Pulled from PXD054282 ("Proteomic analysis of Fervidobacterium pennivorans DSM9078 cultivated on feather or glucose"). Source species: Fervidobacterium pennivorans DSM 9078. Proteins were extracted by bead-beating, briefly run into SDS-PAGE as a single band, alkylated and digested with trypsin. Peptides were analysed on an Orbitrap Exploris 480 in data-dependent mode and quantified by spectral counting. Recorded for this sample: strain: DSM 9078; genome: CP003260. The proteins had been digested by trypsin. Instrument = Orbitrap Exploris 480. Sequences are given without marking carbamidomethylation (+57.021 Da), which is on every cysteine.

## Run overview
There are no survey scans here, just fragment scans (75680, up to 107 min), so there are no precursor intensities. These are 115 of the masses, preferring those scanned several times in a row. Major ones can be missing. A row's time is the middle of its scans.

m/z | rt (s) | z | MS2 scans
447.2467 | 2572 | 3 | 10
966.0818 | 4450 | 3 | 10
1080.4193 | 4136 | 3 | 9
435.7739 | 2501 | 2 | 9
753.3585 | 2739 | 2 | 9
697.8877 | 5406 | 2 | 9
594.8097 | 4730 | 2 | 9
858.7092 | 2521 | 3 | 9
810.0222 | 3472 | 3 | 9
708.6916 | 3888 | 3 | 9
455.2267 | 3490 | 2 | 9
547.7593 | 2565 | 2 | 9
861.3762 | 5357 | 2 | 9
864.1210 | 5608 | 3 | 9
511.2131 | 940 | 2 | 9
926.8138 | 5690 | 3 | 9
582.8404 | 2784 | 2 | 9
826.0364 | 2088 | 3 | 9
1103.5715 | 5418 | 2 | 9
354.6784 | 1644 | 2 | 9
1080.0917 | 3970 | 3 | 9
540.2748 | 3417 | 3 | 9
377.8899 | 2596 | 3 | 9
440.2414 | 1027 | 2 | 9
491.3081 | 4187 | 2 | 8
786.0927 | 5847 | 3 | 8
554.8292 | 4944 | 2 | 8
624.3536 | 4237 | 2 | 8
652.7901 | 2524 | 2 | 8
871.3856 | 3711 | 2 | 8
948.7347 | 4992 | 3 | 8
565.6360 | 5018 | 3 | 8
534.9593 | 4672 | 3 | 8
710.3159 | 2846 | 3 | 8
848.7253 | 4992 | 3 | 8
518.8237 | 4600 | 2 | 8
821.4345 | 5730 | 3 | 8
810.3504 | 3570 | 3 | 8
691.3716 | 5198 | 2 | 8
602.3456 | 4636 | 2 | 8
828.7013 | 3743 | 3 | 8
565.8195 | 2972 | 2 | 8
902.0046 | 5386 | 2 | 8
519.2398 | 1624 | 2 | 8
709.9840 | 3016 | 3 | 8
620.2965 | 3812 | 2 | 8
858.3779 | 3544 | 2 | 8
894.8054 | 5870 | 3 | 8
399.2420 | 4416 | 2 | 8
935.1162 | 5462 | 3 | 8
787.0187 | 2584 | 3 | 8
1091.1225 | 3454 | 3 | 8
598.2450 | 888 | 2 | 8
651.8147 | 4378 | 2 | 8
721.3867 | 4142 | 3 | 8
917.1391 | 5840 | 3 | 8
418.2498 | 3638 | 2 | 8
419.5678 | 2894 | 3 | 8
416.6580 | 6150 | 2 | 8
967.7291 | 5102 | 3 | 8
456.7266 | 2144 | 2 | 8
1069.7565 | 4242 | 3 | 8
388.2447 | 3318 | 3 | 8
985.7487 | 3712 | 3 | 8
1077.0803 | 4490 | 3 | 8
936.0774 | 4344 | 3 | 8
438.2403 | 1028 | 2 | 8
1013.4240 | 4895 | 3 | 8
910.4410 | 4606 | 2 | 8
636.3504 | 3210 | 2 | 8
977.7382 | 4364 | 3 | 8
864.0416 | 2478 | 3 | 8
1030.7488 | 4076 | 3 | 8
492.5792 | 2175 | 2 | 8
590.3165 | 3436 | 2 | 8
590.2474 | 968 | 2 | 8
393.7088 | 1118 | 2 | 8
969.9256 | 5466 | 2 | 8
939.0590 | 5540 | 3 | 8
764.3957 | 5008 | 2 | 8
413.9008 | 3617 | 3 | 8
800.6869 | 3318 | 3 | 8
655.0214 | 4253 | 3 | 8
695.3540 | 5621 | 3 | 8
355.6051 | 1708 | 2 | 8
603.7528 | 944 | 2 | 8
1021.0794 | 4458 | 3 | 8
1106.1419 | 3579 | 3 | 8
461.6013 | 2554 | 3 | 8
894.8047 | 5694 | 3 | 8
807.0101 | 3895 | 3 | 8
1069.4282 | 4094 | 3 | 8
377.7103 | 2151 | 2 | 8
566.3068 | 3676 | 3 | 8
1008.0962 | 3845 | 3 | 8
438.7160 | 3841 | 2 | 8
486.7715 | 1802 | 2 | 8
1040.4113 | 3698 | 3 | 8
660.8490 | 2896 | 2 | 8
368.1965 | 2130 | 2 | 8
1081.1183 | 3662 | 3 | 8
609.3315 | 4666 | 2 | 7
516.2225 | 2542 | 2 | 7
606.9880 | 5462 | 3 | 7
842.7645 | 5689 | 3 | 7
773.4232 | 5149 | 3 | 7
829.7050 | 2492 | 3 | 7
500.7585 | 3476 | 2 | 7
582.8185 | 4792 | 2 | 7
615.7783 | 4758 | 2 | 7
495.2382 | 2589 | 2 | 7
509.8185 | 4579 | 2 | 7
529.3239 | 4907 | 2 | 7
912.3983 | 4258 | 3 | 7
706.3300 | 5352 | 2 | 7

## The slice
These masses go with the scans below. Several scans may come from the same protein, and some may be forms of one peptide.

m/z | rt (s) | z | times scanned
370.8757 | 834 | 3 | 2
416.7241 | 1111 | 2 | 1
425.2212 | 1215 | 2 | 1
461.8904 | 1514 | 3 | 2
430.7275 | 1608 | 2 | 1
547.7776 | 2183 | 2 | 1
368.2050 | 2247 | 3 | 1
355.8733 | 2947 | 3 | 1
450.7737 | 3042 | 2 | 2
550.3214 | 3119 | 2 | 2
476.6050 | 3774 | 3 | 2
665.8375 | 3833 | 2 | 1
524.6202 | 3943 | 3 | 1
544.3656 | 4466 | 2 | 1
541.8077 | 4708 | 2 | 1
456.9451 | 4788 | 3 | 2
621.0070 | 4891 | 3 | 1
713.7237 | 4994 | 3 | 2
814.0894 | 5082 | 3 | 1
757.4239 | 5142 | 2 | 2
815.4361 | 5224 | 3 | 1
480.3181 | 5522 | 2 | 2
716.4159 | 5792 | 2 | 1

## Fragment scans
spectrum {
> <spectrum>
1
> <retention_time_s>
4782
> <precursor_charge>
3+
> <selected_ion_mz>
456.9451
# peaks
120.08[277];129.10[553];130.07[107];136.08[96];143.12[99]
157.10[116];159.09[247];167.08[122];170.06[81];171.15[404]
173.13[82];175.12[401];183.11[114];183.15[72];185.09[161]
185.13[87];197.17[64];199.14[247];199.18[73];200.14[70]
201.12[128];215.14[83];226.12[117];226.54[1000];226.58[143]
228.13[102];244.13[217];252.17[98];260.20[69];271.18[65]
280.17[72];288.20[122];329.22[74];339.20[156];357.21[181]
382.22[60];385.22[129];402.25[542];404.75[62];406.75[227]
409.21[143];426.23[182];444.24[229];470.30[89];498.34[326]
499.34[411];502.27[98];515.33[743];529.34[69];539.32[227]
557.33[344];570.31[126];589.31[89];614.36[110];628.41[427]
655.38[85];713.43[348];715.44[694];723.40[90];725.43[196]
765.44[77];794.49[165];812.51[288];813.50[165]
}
ID: DKISIPSLINLR (0.99)
Protein: DNA-directed RNA polymerase subunit beta (rpoB, H9UF09)
Peak identities: y4 at 515.33, y6 at 715.44, y3 at 402.25, y5 at 628.41, y1 at 175.12, b5 at 557.33, y7 at 812.51, b4 at 444.24, b5-18 at 539.32, y7^2 at 406.75, b2 at 244.13, b4-18 at 426.23, b3 at 357.21, y7-18 at 794.49, PS internal at 185.09, b3-18 at 339.20, y3-17 at 385.22, IS internal at 201.12, PS-18 internal at 167.08, y2 at 288.20, b2-18 at 226.12, PS-28 internal at 157.10, IS-18 internal at 183.11, IN internal at 228.13, b7-18 at 723.40, IS-28 internal at 173.13, a3 at 329.22, a5 at 529.34, y2-17 at 271.18

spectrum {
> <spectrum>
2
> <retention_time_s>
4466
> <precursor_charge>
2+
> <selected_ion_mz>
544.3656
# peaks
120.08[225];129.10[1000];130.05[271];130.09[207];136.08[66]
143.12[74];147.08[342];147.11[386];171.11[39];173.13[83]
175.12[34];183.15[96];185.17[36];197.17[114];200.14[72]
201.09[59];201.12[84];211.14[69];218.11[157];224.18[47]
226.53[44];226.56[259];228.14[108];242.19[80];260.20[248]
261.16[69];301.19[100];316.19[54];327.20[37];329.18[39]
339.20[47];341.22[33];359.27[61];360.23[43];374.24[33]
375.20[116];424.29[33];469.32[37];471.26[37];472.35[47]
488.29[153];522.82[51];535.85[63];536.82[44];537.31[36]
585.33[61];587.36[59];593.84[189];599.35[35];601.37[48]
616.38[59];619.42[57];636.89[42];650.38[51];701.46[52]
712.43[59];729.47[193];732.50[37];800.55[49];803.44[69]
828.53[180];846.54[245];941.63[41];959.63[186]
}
ID: KLNLFLVLK (0.99)
Protein: DNA-directed RNA polymerase subunit beta (rpoB, H9UF09)
Peak identities: y1-18 at 129.10, y1 at 147.11, y2 at 260.20, y7 at 846.54, Imm-F at 120.08, y1-17 at 130.09, b6 at 729.47, y8 at 959.63, b7 at 828.53, LNLF internal at 488.29, NLF internal at 375.20, b2 at 242.19, prec-17^2 at 535.85, y3 at 359.27, b5 at 616.38, b6-17 at 712.43, y5 at 619.42, b3-17 at 339.20, y4 at 472.35, b2-18 at 224.18, FLV internal at 360.23, b8 at 941.63, y6 at 732.50, b4 at 469.32, b5-17 at 599.35, LNL internal at 341.22, LFL internal at 374.24

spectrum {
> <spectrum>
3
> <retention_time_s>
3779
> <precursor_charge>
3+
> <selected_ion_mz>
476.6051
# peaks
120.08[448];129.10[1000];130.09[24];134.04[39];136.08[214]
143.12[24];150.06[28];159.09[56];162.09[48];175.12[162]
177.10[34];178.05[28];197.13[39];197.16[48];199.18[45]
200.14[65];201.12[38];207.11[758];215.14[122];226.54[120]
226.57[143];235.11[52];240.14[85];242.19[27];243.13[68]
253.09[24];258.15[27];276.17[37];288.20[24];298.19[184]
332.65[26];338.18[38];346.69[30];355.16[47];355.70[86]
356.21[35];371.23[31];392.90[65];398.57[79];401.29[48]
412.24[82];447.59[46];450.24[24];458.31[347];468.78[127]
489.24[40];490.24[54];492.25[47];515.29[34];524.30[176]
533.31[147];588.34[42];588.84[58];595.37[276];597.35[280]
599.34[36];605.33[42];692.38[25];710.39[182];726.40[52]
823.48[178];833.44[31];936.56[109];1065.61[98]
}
ID: SFKELLDHGILR (0.99)
Protein: DNA-directed RNA polymerase subunit beta (rpoB, H9UF09)
Peak identities: a2 at 207.11, Imm-F at 120.08, y4 at 458.31, y10^2 at 597.35, y5 at 595.37, y5^2 at 298.19, y6 at 710.39, y7 at 823.48, y9-18^2 at 524.30, y1 at 175.12, y9^2 at 533.31, y8^2 at 468.78, EL-28 internal at 215.14, y8 at 936.56, y9 at 1065.61, y6^2 at 355.70, KE-18 internal at 240.14, y7^2 at 412.24, y10^3 at 398.57, EL internal at 243.13, y10-17^2 at 588.84, b2 at 235.11, y3 at 401.29, b4 at 492.25, y11^3 at 447.59, y10-18^2 at 588.34, b5 at 605.33, FK internal at 276.17, KEL internal at 371.23, b7 at 833.44, y6-18^2 at 346.69, KE internal at 258.15, DH internal at 253.09, y2 at 288.20

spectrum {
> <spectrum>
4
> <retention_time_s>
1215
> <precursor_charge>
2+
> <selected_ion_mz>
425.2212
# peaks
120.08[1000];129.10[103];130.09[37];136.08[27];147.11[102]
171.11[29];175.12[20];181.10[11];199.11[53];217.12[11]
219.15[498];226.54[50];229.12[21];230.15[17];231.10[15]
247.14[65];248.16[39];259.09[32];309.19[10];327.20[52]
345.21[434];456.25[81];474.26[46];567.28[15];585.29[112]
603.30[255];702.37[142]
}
ID: FVEEPTK (0.99)
Protein: DNA-directed RNA polymerase subunit beta (rpoB, H9UF09)
Peak identities: Imm-F at 120.08, a2 at 219.15, y3 at 345.21, y5 at 603.30, y6 at 702.37, y5-18 at 585.29, y1-18 at 129.10, y1 at 147.11, y4-18 at 456.25, b2 at 247.14, PT internal at 199.11, y3-18 at 327.20, y4 at 474.26, y2 at 248.16, y1-17 at 130.09, EE internal at 259.09, PT-28 internal at 171.11, y4-17^2 at 229.12, y2-18 at 230.15, EE-28 internal at 231.10, PT-18 internal at 181.10

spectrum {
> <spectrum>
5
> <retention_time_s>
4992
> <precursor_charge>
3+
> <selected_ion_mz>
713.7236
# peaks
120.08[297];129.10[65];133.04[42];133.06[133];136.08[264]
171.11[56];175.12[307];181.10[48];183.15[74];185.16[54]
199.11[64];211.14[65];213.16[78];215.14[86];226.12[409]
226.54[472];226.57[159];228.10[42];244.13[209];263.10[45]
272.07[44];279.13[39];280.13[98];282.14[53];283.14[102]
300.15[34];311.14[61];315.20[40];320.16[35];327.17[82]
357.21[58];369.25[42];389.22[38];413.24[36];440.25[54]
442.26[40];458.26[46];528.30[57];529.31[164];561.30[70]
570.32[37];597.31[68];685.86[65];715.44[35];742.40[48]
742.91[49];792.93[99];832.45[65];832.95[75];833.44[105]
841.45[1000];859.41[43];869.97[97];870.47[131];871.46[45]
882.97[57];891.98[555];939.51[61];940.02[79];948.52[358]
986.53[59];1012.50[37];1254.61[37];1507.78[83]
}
ID: GSVLTPTLVEIFREHGIDR (0.90)
Protein: DNA-directed RNA polymerase subunit beta (rpoB, H9UF09)
Peak identities: y14^2 at 841.45, y15^2 at 891.98, b3-18 at 226.12, y16^2 at 948.52, y1 at 175.12, Imm-F at 120.08, b3 at 244.13, y14-17^2 M+1 at 833.44, y13^2 at 792.93, LT internal at 215.14, y16-17^2 at 940.02, VL internal at 213.16, y14-17^2 at 832.95, y5 at 597.31, y11^2 at 685.86, y14-18^2 at 832.45, TP internal at 199.11, y16-18^2 at 939.51, b4 at 357.21, y15-18^2 at 882.97, GI internal at 171.11, b5-18 at 440.25, VL-28 internal at 185.16, TPT-18 internal at 282.14, TP-18 internal at 181.10, y12^2 at 742.40, b5 at 458.26, y10-17 at 1254.61, y8-17 at 1012.50, LTPT internal at 413.24, TPT internal at 300.15

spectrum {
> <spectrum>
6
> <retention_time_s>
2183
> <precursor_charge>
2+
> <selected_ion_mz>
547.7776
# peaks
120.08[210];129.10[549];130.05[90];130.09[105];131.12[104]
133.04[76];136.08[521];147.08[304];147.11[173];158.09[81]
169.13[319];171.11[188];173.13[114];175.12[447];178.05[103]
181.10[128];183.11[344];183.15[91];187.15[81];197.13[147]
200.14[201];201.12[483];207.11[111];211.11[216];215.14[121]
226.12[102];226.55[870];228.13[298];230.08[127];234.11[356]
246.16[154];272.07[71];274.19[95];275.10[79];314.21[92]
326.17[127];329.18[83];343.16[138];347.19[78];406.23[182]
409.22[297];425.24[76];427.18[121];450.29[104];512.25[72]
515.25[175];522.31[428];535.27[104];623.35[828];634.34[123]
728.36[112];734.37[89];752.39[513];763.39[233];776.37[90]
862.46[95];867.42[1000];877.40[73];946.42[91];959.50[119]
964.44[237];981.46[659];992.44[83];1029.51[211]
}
ID: LNDETLYAR (0.99)
Protein: DNA-directed RNA polymerase subunit beta (rpoB, H9UF09)
Peak identities: y7 at 867.42, y5 at 623.35, y8 at 981.46, Imm-Y at 136.08, y6 at 752.39, y1 at 175.12, y4 at 522.31, b2 at 228.13, y3 at 409.22, y8-17 at 964.44, b2-17 at 211.11, a2 at 200.14, y2 at 246.16, TL-18 internal at 197.13, b3 at 343.16, ND internal at 230.08, TL internal at 215.14, y1-17 at 158.09, TL-28 internal at 187.15

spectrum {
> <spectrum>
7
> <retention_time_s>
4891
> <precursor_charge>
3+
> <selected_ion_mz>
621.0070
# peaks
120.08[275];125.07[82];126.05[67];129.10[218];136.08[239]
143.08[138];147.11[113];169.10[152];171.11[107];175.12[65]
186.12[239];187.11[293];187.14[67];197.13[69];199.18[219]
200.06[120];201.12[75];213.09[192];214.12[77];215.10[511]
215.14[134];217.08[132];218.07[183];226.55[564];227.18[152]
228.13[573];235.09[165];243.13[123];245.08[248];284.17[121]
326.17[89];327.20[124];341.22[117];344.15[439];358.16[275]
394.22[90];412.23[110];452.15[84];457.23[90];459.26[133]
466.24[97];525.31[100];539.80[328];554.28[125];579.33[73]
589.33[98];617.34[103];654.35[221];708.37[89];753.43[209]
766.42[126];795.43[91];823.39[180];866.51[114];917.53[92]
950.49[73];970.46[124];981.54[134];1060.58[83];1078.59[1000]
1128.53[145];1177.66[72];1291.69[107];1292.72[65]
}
ID: VDEILNVPDLVEIQHK (0.99)
Protein: DNA-directed RNA polymerase subunit beta (rpoB, H9UF09)
Peak identities: y9 at 1078.59, b2 at 215.10, b3 at 344.15, y9^2 at 539.80, a2 at 187.11, DEI internal at 358.16, y5 at 654.35, y1-18 at 129.10, y6 at 753.43, y8 at 981.54, PDLVE internal at 554.28, LNV internal at 327.20, y2 at 284.17, ILN internal at 341.22, y7 at 866.51, y1 at 147.11, y3 at 412.23, y11 at 1291.69, y4 at 525.31, y10^2 at 589.33, y3-18 at 394.22, b4 at 457.23, PDL internal at 326.17, y9-18 at 1060.58, y10 at 1177.66

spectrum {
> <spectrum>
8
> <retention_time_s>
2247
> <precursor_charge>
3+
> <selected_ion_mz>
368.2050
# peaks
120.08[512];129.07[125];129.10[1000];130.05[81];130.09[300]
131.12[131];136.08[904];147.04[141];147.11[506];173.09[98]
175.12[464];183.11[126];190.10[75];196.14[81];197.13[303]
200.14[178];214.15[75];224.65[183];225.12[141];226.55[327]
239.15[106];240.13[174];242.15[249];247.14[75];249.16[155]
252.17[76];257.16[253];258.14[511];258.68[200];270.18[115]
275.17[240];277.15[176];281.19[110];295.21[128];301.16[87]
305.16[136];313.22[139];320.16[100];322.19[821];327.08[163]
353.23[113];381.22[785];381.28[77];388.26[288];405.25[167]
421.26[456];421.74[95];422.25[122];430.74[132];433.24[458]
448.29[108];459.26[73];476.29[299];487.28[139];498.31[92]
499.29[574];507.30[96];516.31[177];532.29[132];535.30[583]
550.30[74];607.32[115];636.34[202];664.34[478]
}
ID: ELRPGEVFR (0.99)
Protein: DNA-directed RNA polymerase subunit beta (rpoB, H9UF09)
Peak identities: y2 at 322.19, b3-18 at 381.22, b5-18 at 535.30, Imm-F at 120.08, b6-18 at 664.34, y1 at 175.12, y3 at 421.26, b5^2 at 277.15, b4-17^2 at 240.13, b2-18 at 225.12, y8^2 at 487.28, y2-17 at 305.16, y4-18 at 532.29, y7^2 at 430.74, y5 at 607.32, y7-18^2 at 421.74, y4 at 550.30
Likely co-fragmented peptide: AKLYLQIQK/3 at m/z 368.90, with y1 at 147.11, b2 at 200.14, y2 at 275.17, b3 at 313.22, y3 at 388.26, b4 at 476.29, y4 at 516.31

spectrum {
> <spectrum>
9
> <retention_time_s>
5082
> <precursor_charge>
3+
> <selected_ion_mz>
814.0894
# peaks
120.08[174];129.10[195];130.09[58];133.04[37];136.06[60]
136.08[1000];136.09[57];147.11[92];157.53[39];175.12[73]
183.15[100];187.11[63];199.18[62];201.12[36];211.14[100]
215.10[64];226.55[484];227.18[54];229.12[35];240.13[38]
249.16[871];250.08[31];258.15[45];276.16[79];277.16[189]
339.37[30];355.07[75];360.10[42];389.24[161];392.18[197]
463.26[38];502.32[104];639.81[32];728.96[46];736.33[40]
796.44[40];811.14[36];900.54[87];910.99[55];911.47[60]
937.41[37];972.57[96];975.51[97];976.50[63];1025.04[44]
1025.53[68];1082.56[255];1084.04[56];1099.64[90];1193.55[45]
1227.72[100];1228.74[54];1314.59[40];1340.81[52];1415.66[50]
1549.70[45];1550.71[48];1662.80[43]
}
ID: YIDVEDDYSLKQAEGVIILEK (0.99)
Protein: DNA-directed RNA polymerase subunit beta (rpoB, H9UF09)
Peak identities: Imm-Y at 136.08, a2 at 249.16, y19^2 at 1082.56, b3 at 392.18, y1-18 at 129.10, b2 at 277.16, y3 at 389.24, y4 at 502.32, y11 at 1227.72, y17^2 at 975.51, y1 at 147.11, y10 at 1099.64, y8 at 900.54, y2 at 276.16, DV internal at 215.10, DV-28 internal at 187.11, II-28 internal at 199.18, y1-17 at 130.09, y16^2 at 910.99, II internal at 227.18, y12 at 1340.81, y2-18 at 258.15, y18^2 at 1025.04, SL internal at 201.12, ID internal at 229.12

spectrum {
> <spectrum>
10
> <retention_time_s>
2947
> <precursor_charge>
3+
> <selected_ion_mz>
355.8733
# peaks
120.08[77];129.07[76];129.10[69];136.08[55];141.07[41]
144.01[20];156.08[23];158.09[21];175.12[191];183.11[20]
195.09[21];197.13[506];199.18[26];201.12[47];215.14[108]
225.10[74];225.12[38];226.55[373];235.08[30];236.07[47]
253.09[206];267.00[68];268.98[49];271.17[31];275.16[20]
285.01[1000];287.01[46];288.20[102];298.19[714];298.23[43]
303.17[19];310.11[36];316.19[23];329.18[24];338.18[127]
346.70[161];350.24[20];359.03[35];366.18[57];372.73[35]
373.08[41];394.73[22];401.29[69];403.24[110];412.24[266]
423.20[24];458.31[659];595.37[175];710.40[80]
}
Compared with scan 3, this peptide measures about 362.20 Da lighter. Shared peaks include scan 3's y1, y2, y3, y4, y5, y5^2, y6 and y7^2.
ID: ELLDHGILR (0.99)
Protein: DNA-directed RNA polymerase subunit beta (rpoB, H9UF09)
Peak identities: y5^2 at 298.19, y4 at 458.31, y7^2 at 412.24, DH internal at 253.09, y1 at 175.12, y5 at 595.37, y6-18^2 at 346.70, y7-18^2 at 403.24, a2 at 215.14, y2 at 288.20, y6 at 710.40, DH-28 internal at 225.10, y3 at 401.29, LDH internal at 366.18, b2-18 at 225.12, DHG internal at 310.11, y2-17 at 271.17, LDHG internal at 423.20, y1-17 at 158.09, HG internal at 195.09

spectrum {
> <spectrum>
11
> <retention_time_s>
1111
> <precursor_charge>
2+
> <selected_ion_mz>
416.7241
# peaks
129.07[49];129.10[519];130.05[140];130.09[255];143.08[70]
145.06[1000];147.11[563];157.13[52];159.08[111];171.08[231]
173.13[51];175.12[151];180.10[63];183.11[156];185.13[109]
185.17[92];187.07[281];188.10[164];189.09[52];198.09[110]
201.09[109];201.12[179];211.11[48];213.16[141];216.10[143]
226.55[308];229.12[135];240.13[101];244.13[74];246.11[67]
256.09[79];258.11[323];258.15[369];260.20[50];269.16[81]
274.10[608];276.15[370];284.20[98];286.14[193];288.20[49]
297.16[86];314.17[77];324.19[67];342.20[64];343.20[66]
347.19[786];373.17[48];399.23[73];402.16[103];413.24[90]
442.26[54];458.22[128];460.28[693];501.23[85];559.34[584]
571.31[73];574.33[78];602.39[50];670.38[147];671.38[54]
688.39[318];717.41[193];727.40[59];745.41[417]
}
ID: SGEVLAEK (0.99)
Protein: DNA-directed RNA polymerase subunit beta (rpoB, H9UF09)
Peak identities: b2 at 145.06, y3 at 347.19, y4 at 460.28, b3 at 274.10, y5 at 559.34, y1 at 147.11, y1-18 at 129.10, y7 at 745.41, y2 at 276.15, y2-18 at 258.15, y6 at 688.39, GE internal at 187.07, y1-17 at 130.09, GEV internal at 286.14, EV-28 internal at 201.12, y6-18 at 670.38, VL internal at 213.16, EV internal at 229.12, GE-28 internal at 159.08, LA internal at 185.13, AE internal at 201.09, VLA internal at 284.20, VL-28 internal at 185.17, EVLA internal at 413.24, b3-18 at 256.09, LAE internal at 314.17, a3 at 246.11, EVL-18 internal at 324.19, EVL internal at 342.20, y7-18 at 727.40, y4-18 at 442.26, LA-28 internal at 157.13, EV-18 internal at 211.11, b4 at 373.17

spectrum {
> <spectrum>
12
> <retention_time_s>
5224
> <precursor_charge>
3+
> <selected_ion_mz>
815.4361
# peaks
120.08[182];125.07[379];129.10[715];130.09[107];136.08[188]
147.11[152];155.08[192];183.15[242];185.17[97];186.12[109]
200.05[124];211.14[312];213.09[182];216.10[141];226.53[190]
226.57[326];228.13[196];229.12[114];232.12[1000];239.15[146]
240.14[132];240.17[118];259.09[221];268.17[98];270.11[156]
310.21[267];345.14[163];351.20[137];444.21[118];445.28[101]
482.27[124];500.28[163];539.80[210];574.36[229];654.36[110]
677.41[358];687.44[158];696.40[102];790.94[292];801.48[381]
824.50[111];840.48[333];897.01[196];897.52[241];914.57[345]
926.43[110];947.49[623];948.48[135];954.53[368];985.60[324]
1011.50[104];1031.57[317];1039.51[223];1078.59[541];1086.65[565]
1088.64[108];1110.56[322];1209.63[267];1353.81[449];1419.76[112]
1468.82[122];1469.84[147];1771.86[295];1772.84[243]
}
ID: YSFGKVDEILNVPDLVEIQHK at M+1 (0.80); none of these (0.20)
Protein: DNA-directed RNA polymerase subunit beta (rpoB, H9UF09), if the peptide is right
Peak identities: y1-18 at 129.10, y9 at 1078.59, b9 at 1039.51, y9^2 at 539.80, Imm-Y at 136.08, Imm-F at 120.08, y1 at 147.11, b8 at 926.43, y5 at 654.36, y1-17 at 130.09

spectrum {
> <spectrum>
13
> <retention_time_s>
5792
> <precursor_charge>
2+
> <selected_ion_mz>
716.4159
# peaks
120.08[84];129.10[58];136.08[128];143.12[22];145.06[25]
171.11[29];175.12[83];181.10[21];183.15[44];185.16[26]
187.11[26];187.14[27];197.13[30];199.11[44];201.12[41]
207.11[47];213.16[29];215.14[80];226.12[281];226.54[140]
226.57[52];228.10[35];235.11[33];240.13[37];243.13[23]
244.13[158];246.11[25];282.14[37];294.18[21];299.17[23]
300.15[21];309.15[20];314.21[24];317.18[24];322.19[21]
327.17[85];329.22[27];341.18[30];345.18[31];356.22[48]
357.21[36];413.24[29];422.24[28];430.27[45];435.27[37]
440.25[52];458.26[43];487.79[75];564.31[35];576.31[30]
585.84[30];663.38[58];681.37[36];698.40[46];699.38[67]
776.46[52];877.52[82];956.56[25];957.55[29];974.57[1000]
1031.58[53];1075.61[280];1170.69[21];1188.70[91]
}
Compared with scan 5, the neutral mass is about 707.33 Da lighter. Shared peaks include scan 5's b3, b4, b5 and y1. Moved by the same mass, divided by the ion's charge: scan 5's y14^2 to 487.79 (y8^2 here).
ID: GSVLTPTLVEIFR (0.99)
Protein: DNA-directed RNA polymerase subunit beta (rpoB, H9UF09)
Peak identities: y8 at 974.57, b3-18 at 226.12, y9 at 1075.61, b3 at 244.13, y10 at 1188.70, Imm-F at 120.08, y1 at 175.12, y7 at 877.52, LT internal at 215.14, y8^2 at 487.79, y5 at 663.38, b5-18 at 440.25, y6 at 776.46, a5 at 430.27, TP internal at 199.11, b5 at 458.26, y3 at 435.27, TPT-18 internal at 282.14, b4 at 357.21, y4 at 564.31, LT-18 internal at 197.13, y10-18^2 at 585.84, VL internal at 213.16, TP-28 internal at 171.11, LTPT internal at 413.24, a4 at 329.22, LT-28 internal at 187.14, SV internal at 187.11, VL-28 internal at 185.16, y8-18 at 956.56, b2 at 145.06, EI internal at 243.13, y10-18 at 1170.69, TP-18 internal at 181.10, TPT internal at 300.15, y2 at 322.19

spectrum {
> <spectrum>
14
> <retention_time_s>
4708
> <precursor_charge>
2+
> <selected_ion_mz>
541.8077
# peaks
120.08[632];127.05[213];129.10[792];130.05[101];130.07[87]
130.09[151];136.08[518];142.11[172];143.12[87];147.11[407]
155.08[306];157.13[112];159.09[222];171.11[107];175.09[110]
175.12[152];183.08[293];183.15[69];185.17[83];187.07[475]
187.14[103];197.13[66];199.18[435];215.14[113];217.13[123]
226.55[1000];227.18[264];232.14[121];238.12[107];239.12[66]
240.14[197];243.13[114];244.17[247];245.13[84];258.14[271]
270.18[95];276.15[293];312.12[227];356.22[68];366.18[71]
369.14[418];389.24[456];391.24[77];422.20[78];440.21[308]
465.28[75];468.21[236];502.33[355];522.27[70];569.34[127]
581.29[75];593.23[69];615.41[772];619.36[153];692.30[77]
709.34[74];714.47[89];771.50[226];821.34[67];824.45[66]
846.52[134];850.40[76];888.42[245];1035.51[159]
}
Against scan 9, the neutral mass is about 1357.65 Da lighter. The peaks in common include scan 9's y1, y2, y3 and y4.
ID: [-17.0265]-QAEGVIILEK (0.99)
Protein: DNA-directed RNA polymerase subunit beta (rpoB, H9UF09)
Peak identities: y1-18 at 129.10, y5 at 615.41, y3 at 389.24, b4 at 369.14, y1 at 147.11, y4 at 502.33, a5 at 440.21, a2 at 155.08, b2 at 183.08, y2 at 276.15, y2-18 at 258.14, b5 at 468.21, b3 at 312.12, y7 at 771.50, y1-17 at 130.09, GVI internal at 270.18, y6 at 714.47, b6 at 581.29, ILE internal at 356.22

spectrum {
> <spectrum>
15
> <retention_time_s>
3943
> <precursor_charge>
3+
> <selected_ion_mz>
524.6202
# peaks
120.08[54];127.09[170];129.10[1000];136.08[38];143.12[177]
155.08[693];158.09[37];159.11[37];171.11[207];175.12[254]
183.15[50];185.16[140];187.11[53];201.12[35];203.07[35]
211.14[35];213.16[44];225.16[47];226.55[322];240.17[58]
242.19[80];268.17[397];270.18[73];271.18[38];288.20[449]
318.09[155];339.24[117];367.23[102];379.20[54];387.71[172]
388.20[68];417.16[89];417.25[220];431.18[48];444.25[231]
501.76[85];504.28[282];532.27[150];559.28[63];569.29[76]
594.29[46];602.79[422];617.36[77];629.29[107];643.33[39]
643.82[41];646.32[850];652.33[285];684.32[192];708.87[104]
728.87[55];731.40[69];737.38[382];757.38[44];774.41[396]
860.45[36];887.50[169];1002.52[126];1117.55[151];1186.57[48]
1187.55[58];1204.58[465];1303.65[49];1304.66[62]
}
ID: LKMPLEENISELR (0.99)
Protein: DNA-directed RNA polymerase subunit beta (rpoB, H9UF09)
Peak identities: y2 at 288.20, y4 at 504.28, y1 at 175.12, y3 at 417.25, b2 at 242.19, y5 at 617.36, y6 at 731.40, b2-17 at 225.16, y2-17 at 271.18, y1-17 at 158.09, y7 at 860.45

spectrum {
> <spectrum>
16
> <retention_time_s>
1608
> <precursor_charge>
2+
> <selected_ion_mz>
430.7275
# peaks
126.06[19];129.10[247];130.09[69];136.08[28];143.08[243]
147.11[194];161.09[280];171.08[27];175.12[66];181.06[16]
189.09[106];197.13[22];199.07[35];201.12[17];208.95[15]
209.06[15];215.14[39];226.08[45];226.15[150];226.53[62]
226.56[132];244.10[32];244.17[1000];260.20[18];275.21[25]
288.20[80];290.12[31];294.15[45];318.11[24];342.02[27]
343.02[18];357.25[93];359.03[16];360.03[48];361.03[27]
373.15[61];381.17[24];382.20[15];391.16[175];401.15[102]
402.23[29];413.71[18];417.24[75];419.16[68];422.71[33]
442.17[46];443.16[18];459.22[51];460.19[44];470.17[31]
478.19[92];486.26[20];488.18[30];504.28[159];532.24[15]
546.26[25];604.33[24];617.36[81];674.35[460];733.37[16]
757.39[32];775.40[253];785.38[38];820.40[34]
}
ID: ENLSEIR (0.45); ENISELR (0.45)
Protein: DNA-directed RNA polymerase subunit beta (rpoB, H9UF09)
Peak identities (top candidate): y4 at 504.28, y5 at 617.36, y2 at 288.20, y3 at 417.24, y1 at 175.12, b2-18 at 226.08, b2 at 244.10, y4-18 at 486.26

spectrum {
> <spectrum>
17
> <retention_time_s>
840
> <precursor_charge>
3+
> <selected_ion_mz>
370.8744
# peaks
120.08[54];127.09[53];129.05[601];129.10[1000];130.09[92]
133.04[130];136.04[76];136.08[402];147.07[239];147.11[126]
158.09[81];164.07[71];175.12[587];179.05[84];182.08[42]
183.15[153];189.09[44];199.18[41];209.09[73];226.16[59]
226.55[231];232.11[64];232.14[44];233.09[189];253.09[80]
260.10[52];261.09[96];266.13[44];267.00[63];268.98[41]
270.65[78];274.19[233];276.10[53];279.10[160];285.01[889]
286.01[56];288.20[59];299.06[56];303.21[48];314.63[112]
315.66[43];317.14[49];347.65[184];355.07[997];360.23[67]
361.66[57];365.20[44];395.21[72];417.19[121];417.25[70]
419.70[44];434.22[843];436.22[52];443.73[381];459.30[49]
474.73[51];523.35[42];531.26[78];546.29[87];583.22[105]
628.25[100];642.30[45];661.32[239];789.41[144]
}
ID: MKTYQVGKR (0.90)
Protein: DNA-directed RNA polymerase subunit beta (rpoB, H9UF09)
Peak identities: y1 at 175.12, Imm-Y at 136.08, y1-17 at 158.09, y3 at 360.23, y4 at 459.30, y2 at 303.21, prec-17^3 at 365.20

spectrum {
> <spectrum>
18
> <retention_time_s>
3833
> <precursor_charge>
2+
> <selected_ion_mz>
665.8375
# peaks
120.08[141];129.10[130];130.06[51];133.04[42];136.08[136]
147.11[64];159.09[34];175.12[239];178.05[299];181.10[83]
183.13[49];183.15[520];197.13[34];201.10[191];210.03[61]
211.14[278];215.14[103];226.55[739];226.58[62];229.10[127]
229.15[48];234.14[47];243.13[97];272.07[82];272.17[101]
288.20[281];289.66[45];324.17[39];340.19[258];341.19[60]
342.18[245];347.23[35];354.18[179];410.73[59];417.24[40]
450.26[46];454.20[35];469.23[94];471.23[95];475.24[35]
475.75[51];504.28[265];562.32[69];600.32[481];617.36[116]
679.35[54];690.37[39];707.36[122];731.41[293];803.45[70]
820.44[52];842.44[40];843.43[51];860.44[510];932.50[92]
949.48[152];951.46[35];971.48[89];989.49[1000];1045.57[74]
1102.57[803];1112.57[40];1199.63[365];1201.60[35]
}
Compared with scan 15, this peptide measures about 241.18 Da lighter. Recurring here: scan 15's y1, y2, y3, y4, y5, y6 and y7.
ID: MPLEENISELR (0.99)
Protein: DNA-directed RNA polymerase subunit beta (rpoB, H9UF09)
Peak identities: y8 at 989.49, y9 at 1102.57, PL-28 internal at 183.15, y7 at 860.44, y10^2 at 600.32, y10 at 1199.63, y6 at 731.41, y2 at 288.20, PL internal at 211.14, y4 at 504.28, PLE internal at 340.19, b3 at 342.18, y1 at 175.12, a2 at 201.10, b2 at 229.10, y5 at 617.36, LE-28 internal at 215.14, LE internal at 243.13, b4 at 471.23, PLEE internal at 469.23, y8-18 at 971.48, y7-18 at 842.44, y3 at 417.24, b3-18 at 324.17

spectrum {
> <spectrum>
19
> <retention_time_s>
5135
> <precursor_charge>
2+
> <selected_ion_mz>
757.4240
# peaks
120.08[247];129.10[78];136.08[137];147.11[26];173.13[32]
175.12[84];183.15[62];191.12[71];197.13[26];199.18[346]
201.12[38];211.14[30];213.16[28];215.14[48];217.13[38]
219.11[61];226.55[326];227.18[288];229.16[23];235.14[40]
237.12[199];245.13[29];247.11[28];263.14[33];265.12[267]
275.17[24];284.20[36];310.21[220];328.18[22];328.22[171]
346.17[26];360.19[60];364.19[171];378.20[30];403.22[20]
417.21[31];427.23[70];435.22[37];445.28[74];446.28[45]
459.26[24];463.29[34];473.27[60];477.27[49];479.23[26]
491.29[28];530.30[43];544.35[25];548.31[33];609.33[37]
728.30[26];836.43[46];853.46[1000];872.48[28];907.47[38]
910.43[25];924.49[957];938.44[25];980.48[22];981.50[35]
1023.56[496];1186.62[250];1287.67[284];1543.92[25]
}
ID: LLTYVAPFYATVR (0.99)
Protein: DNA-directed RNA polymerase subunit beta (rpoB, H9UF09)
Peak identities: y7 at 853.46, y8 at 924.49, y9 at 1023.56, a2 at 199.18, b2 at 227.18, y11 at 1287.67, TY internal at 265.12, y10 at 1186.62, Imm-F at 120.08, b3-18 at 310.21, TY-28 internal at 237.12, TYV internal at 364.19, b3 at 328.22, Imm-Y at 136.08, y1 at 175.12, y7^2 at 427.23, b4-18 at 473.27, LTY-18 internal at 360.19, LTYV internal at 477.27, LT internal at 215.14, y7-17 at 836.43, y4 at 446.28, YV-28 internal at 235.14, y8-17 at 907.47, PF-28 internal at 217.13, TV internal at 201.12, y5 at 609.33, TYVA internal at 435.22, a4 at 463.29, YV internal at 263.14, TV-28 internal at 173.13, LTY internal at 378.20, PF internal at 245.13, b4 at 491.29, TY-18 internal at 247.11, LT-18 internal at 197.13, APFY internal at 479.23, TYV-18 internal at 346.17

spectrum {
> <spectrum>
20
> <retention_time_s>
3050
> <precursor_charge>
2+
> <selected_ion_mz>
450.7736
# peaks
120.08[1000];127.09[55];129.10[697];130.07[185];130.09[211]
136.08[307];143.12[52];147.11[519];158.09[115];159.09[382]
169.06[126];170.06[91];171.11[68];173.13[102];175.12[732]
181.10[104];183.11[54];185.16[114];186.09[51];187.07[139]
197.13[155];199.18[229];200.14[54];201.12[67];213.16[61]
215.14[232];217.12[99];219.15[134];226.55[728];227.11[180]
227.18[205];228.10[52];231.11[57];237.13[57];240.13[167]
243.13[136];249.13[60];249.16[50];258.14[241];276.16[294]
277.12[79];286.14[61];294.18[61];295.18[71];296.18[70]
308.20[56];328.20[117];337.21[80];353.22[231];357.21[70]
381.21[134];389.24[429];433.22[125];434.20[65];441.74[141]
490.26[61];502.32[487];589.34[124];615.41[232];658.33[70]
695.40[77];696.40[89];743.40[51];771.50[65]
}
Relative to scan 9, this peptide measures about 1539.71 Da lighter. Recurring here: scan 9's y1, y2, y3 and y4.
ID: EGVIILEK (0.99)
Protein: DNA-directed RNA polymerase subunit beta (rpoB, H9UF09)
Peak identities: y1-18 at 129.10, y1 at 147.11, y4 at 502.32, y3 at 389.24, y2 at 276.16, a3 at 258.14, y5 at 615.41, y1-17 at 130.09, b2 at 187.07, b4-18 at 381.21, b2-18 at 169.06, y7 at 771.50, b3 at 286.14

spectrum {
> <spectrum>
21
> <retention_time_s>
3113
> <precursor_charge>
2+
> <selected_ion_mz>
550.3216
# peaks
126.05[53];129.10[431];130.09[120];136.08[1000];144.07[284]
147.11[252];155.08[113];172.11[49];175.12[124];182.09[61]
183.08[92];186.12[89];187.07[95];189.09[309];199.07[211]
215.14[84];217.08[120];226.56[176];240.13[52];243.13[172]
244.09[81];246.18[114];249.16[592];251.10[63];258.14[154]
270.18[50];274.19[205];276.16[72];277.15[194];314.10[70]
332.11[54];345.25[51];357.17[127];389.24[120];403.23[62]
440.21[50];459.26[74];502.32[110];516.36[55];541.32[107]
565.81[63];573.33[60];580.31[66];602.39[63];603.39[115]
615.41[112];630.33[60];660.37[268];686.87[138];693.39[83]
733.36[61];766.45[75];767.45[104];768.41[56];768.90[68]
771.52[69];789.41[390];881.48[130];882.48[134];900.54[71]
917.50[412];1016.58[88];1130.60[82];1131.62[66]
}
Compared with scan 14, the neutral mass is about 17.03 Da heavier. Recurring here: scan 14's y1, y2, y3 and y5.
ID: QAEGVIILEK (0.99)
Protein: DNA-directed RNA polymerase subunit beta (rpoB, H9UF09)
Peak identities: y1-18 at 129.10, y1 at 147.11, y2-18 at 258.14, y3 at 389.24, y1-17 at 130.09, y5 at 615.41, prec-18^2 at 541.32, b2-17 at 183.08, b7-18 at 693.39, y2 at 276.16, y8 at 900.54, b6-18 at 580.31, b2-18 at 182.09, a2 at 172.11

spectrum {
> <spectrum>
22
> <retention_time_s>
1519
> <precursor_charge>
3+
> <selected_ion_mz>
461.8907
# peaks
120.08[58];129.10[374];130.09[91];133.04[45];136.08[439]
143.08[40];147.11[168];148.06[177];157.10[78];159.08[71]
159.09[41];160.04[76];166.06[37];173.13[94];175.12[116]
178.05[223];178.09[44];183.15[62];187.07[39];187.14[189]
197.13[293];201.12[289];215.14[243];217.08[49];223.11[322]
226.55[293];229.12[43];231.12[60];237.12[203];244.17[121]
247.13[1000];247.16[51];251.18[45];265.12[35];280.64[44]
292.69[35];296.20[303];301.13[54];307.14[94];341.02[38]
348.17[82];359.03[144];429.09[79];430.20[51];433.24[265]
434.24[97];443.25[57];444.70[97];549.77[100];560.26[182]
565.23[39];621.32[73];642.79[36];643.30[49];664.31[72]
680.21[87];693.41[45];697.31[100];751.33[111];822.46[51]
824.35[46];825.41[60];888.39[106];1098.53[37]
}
ID: VGEPLHSVEECK (0.99)
Protein: DNA-directed RNA polymerase subunit beta (rpoB, H9UF09)
Peak identities: a2 at 129.10, y1 at 147.11, y6 at 751.33, y7 at 888.39, y9^2 at 549.77, y7^2 at 444.70, y2 at 307.14, y1-17 at 130.09, b2 at 157.10, y5 at 664.31, Imm-C(cam) at 133.04, y4 at 565.23, y9 at 1098.53, y11^2 at 642.79

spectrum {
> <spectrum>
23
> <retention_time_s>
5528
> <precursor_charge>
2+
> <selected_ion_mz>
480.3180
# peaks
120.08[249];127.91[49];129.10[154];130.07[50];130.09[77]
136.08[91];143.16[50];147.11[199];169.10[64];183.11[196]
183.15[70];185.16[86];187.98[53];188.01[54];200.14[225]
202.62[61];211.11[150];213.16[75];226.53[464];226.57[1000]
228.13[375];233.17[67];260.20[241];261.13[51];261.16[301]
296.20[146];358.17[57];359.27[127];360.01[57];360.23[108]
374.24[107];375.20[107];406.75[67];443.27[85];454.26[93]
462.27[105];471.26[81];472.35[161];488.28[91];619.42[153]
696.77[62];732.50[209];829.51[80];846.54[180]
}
Relative to scan 2, the neutral mass is about 128.10 Da lighter. The peaks in common include scan 2's y1, y2, y3, y4, y5, y6 and y7. Moved by the same mass: that scan's b5 to 488.28 (b4 here).
ID: LNLFLVLK (0.99)
Protein: DNA-directed RNA polymerase subunit beta (rpoB, H9UF09)
Peak identities: b2 at 228.13, Imm-F at 120.08, y2 at 260.20, a2 at 200.14, y6 at 732.50, y1 at 147.11, y7 at 846.54, y4 at 472.35, y1-18 at 129.10, y5 at 619.42, b2-17 at 211.11, y3 at 359.27, FLV internal at 360.23, LFL internal at 374.24, NLF internal at 375.20, b4 at 488.28, b4-17 at 471.26, y1-17 at 130.09

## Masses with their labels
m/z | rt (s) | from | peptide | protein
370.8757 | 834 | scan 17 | MKTYQVGKR | rpoB
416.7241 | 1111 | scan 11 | SGEVLAEK | rpoB
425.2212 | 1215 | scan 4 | FVEEPTK | rpoB
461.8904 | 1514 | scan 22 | VGEPLHSVEECK | rpoB
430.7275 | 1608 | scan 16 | ENLSEIR (I or L uncertain) | rpoB
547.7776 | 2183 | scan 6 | LNDETLYAR | rpoB
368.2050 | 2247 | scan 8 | ELRPGEVFR | rpoB
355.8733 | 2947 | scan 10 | ELLDHGILR | rpoB
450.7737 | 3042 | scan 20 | EGVIILEK | rpoB
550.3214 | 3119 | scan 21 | QAEGVIILEK | rpoB
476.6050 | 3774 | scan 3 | SFKELLDHGILR | rpoB
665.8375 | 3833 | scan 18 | MPLEENISELR | rpoB
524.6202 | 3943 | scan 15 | LKMPLEENISELR | rpoB
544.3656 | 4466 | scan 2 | KLNLFLVLK | rpoB
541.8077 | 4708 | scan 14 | [-17.0265]-QAEGVIILEK | rpoB
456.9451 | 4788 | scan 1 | DKISIPSLINLR | rpoB
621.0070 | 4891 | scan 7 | VDEILNVPDLVEIQHK | rpoB
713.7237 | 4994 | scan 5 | GSVLTPTLVEIFREHGIDR | rpoB
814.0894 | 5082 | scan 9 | YIDVEDDYSLKQAEGVIILEK | rpoB
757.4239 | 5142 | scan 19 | LLTYVAPFYATVR | rpoB
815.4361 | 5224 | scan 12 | YSFGKVDEILNVPDLVEIQHK at M+1 (uncertain) | rpoB, if the peptide is right
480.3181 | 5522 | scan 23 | LNLFLVLK | rpoB
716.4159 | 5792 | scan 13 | GSVLTPTLVEIFR | rpoB

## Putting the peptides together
- Scans 1, 2, 3, 4, 5, 6, 7, 8, 9, 10, 11, 13, 14, 15, 16, 17, 18, 19, 20, 21, 22 and 23: 21 peptides of DNA-directed RNA polymerase subunit beta (rpoB, H9UF09). These scans cover residues 1-9, 17-44, 74-85, 88-100, 149-155, 181-189, 195-203, 220-240, 245-271, 290-302, 310-318 and 447-458 of its 1182 residues. Scan 12 may belong here too.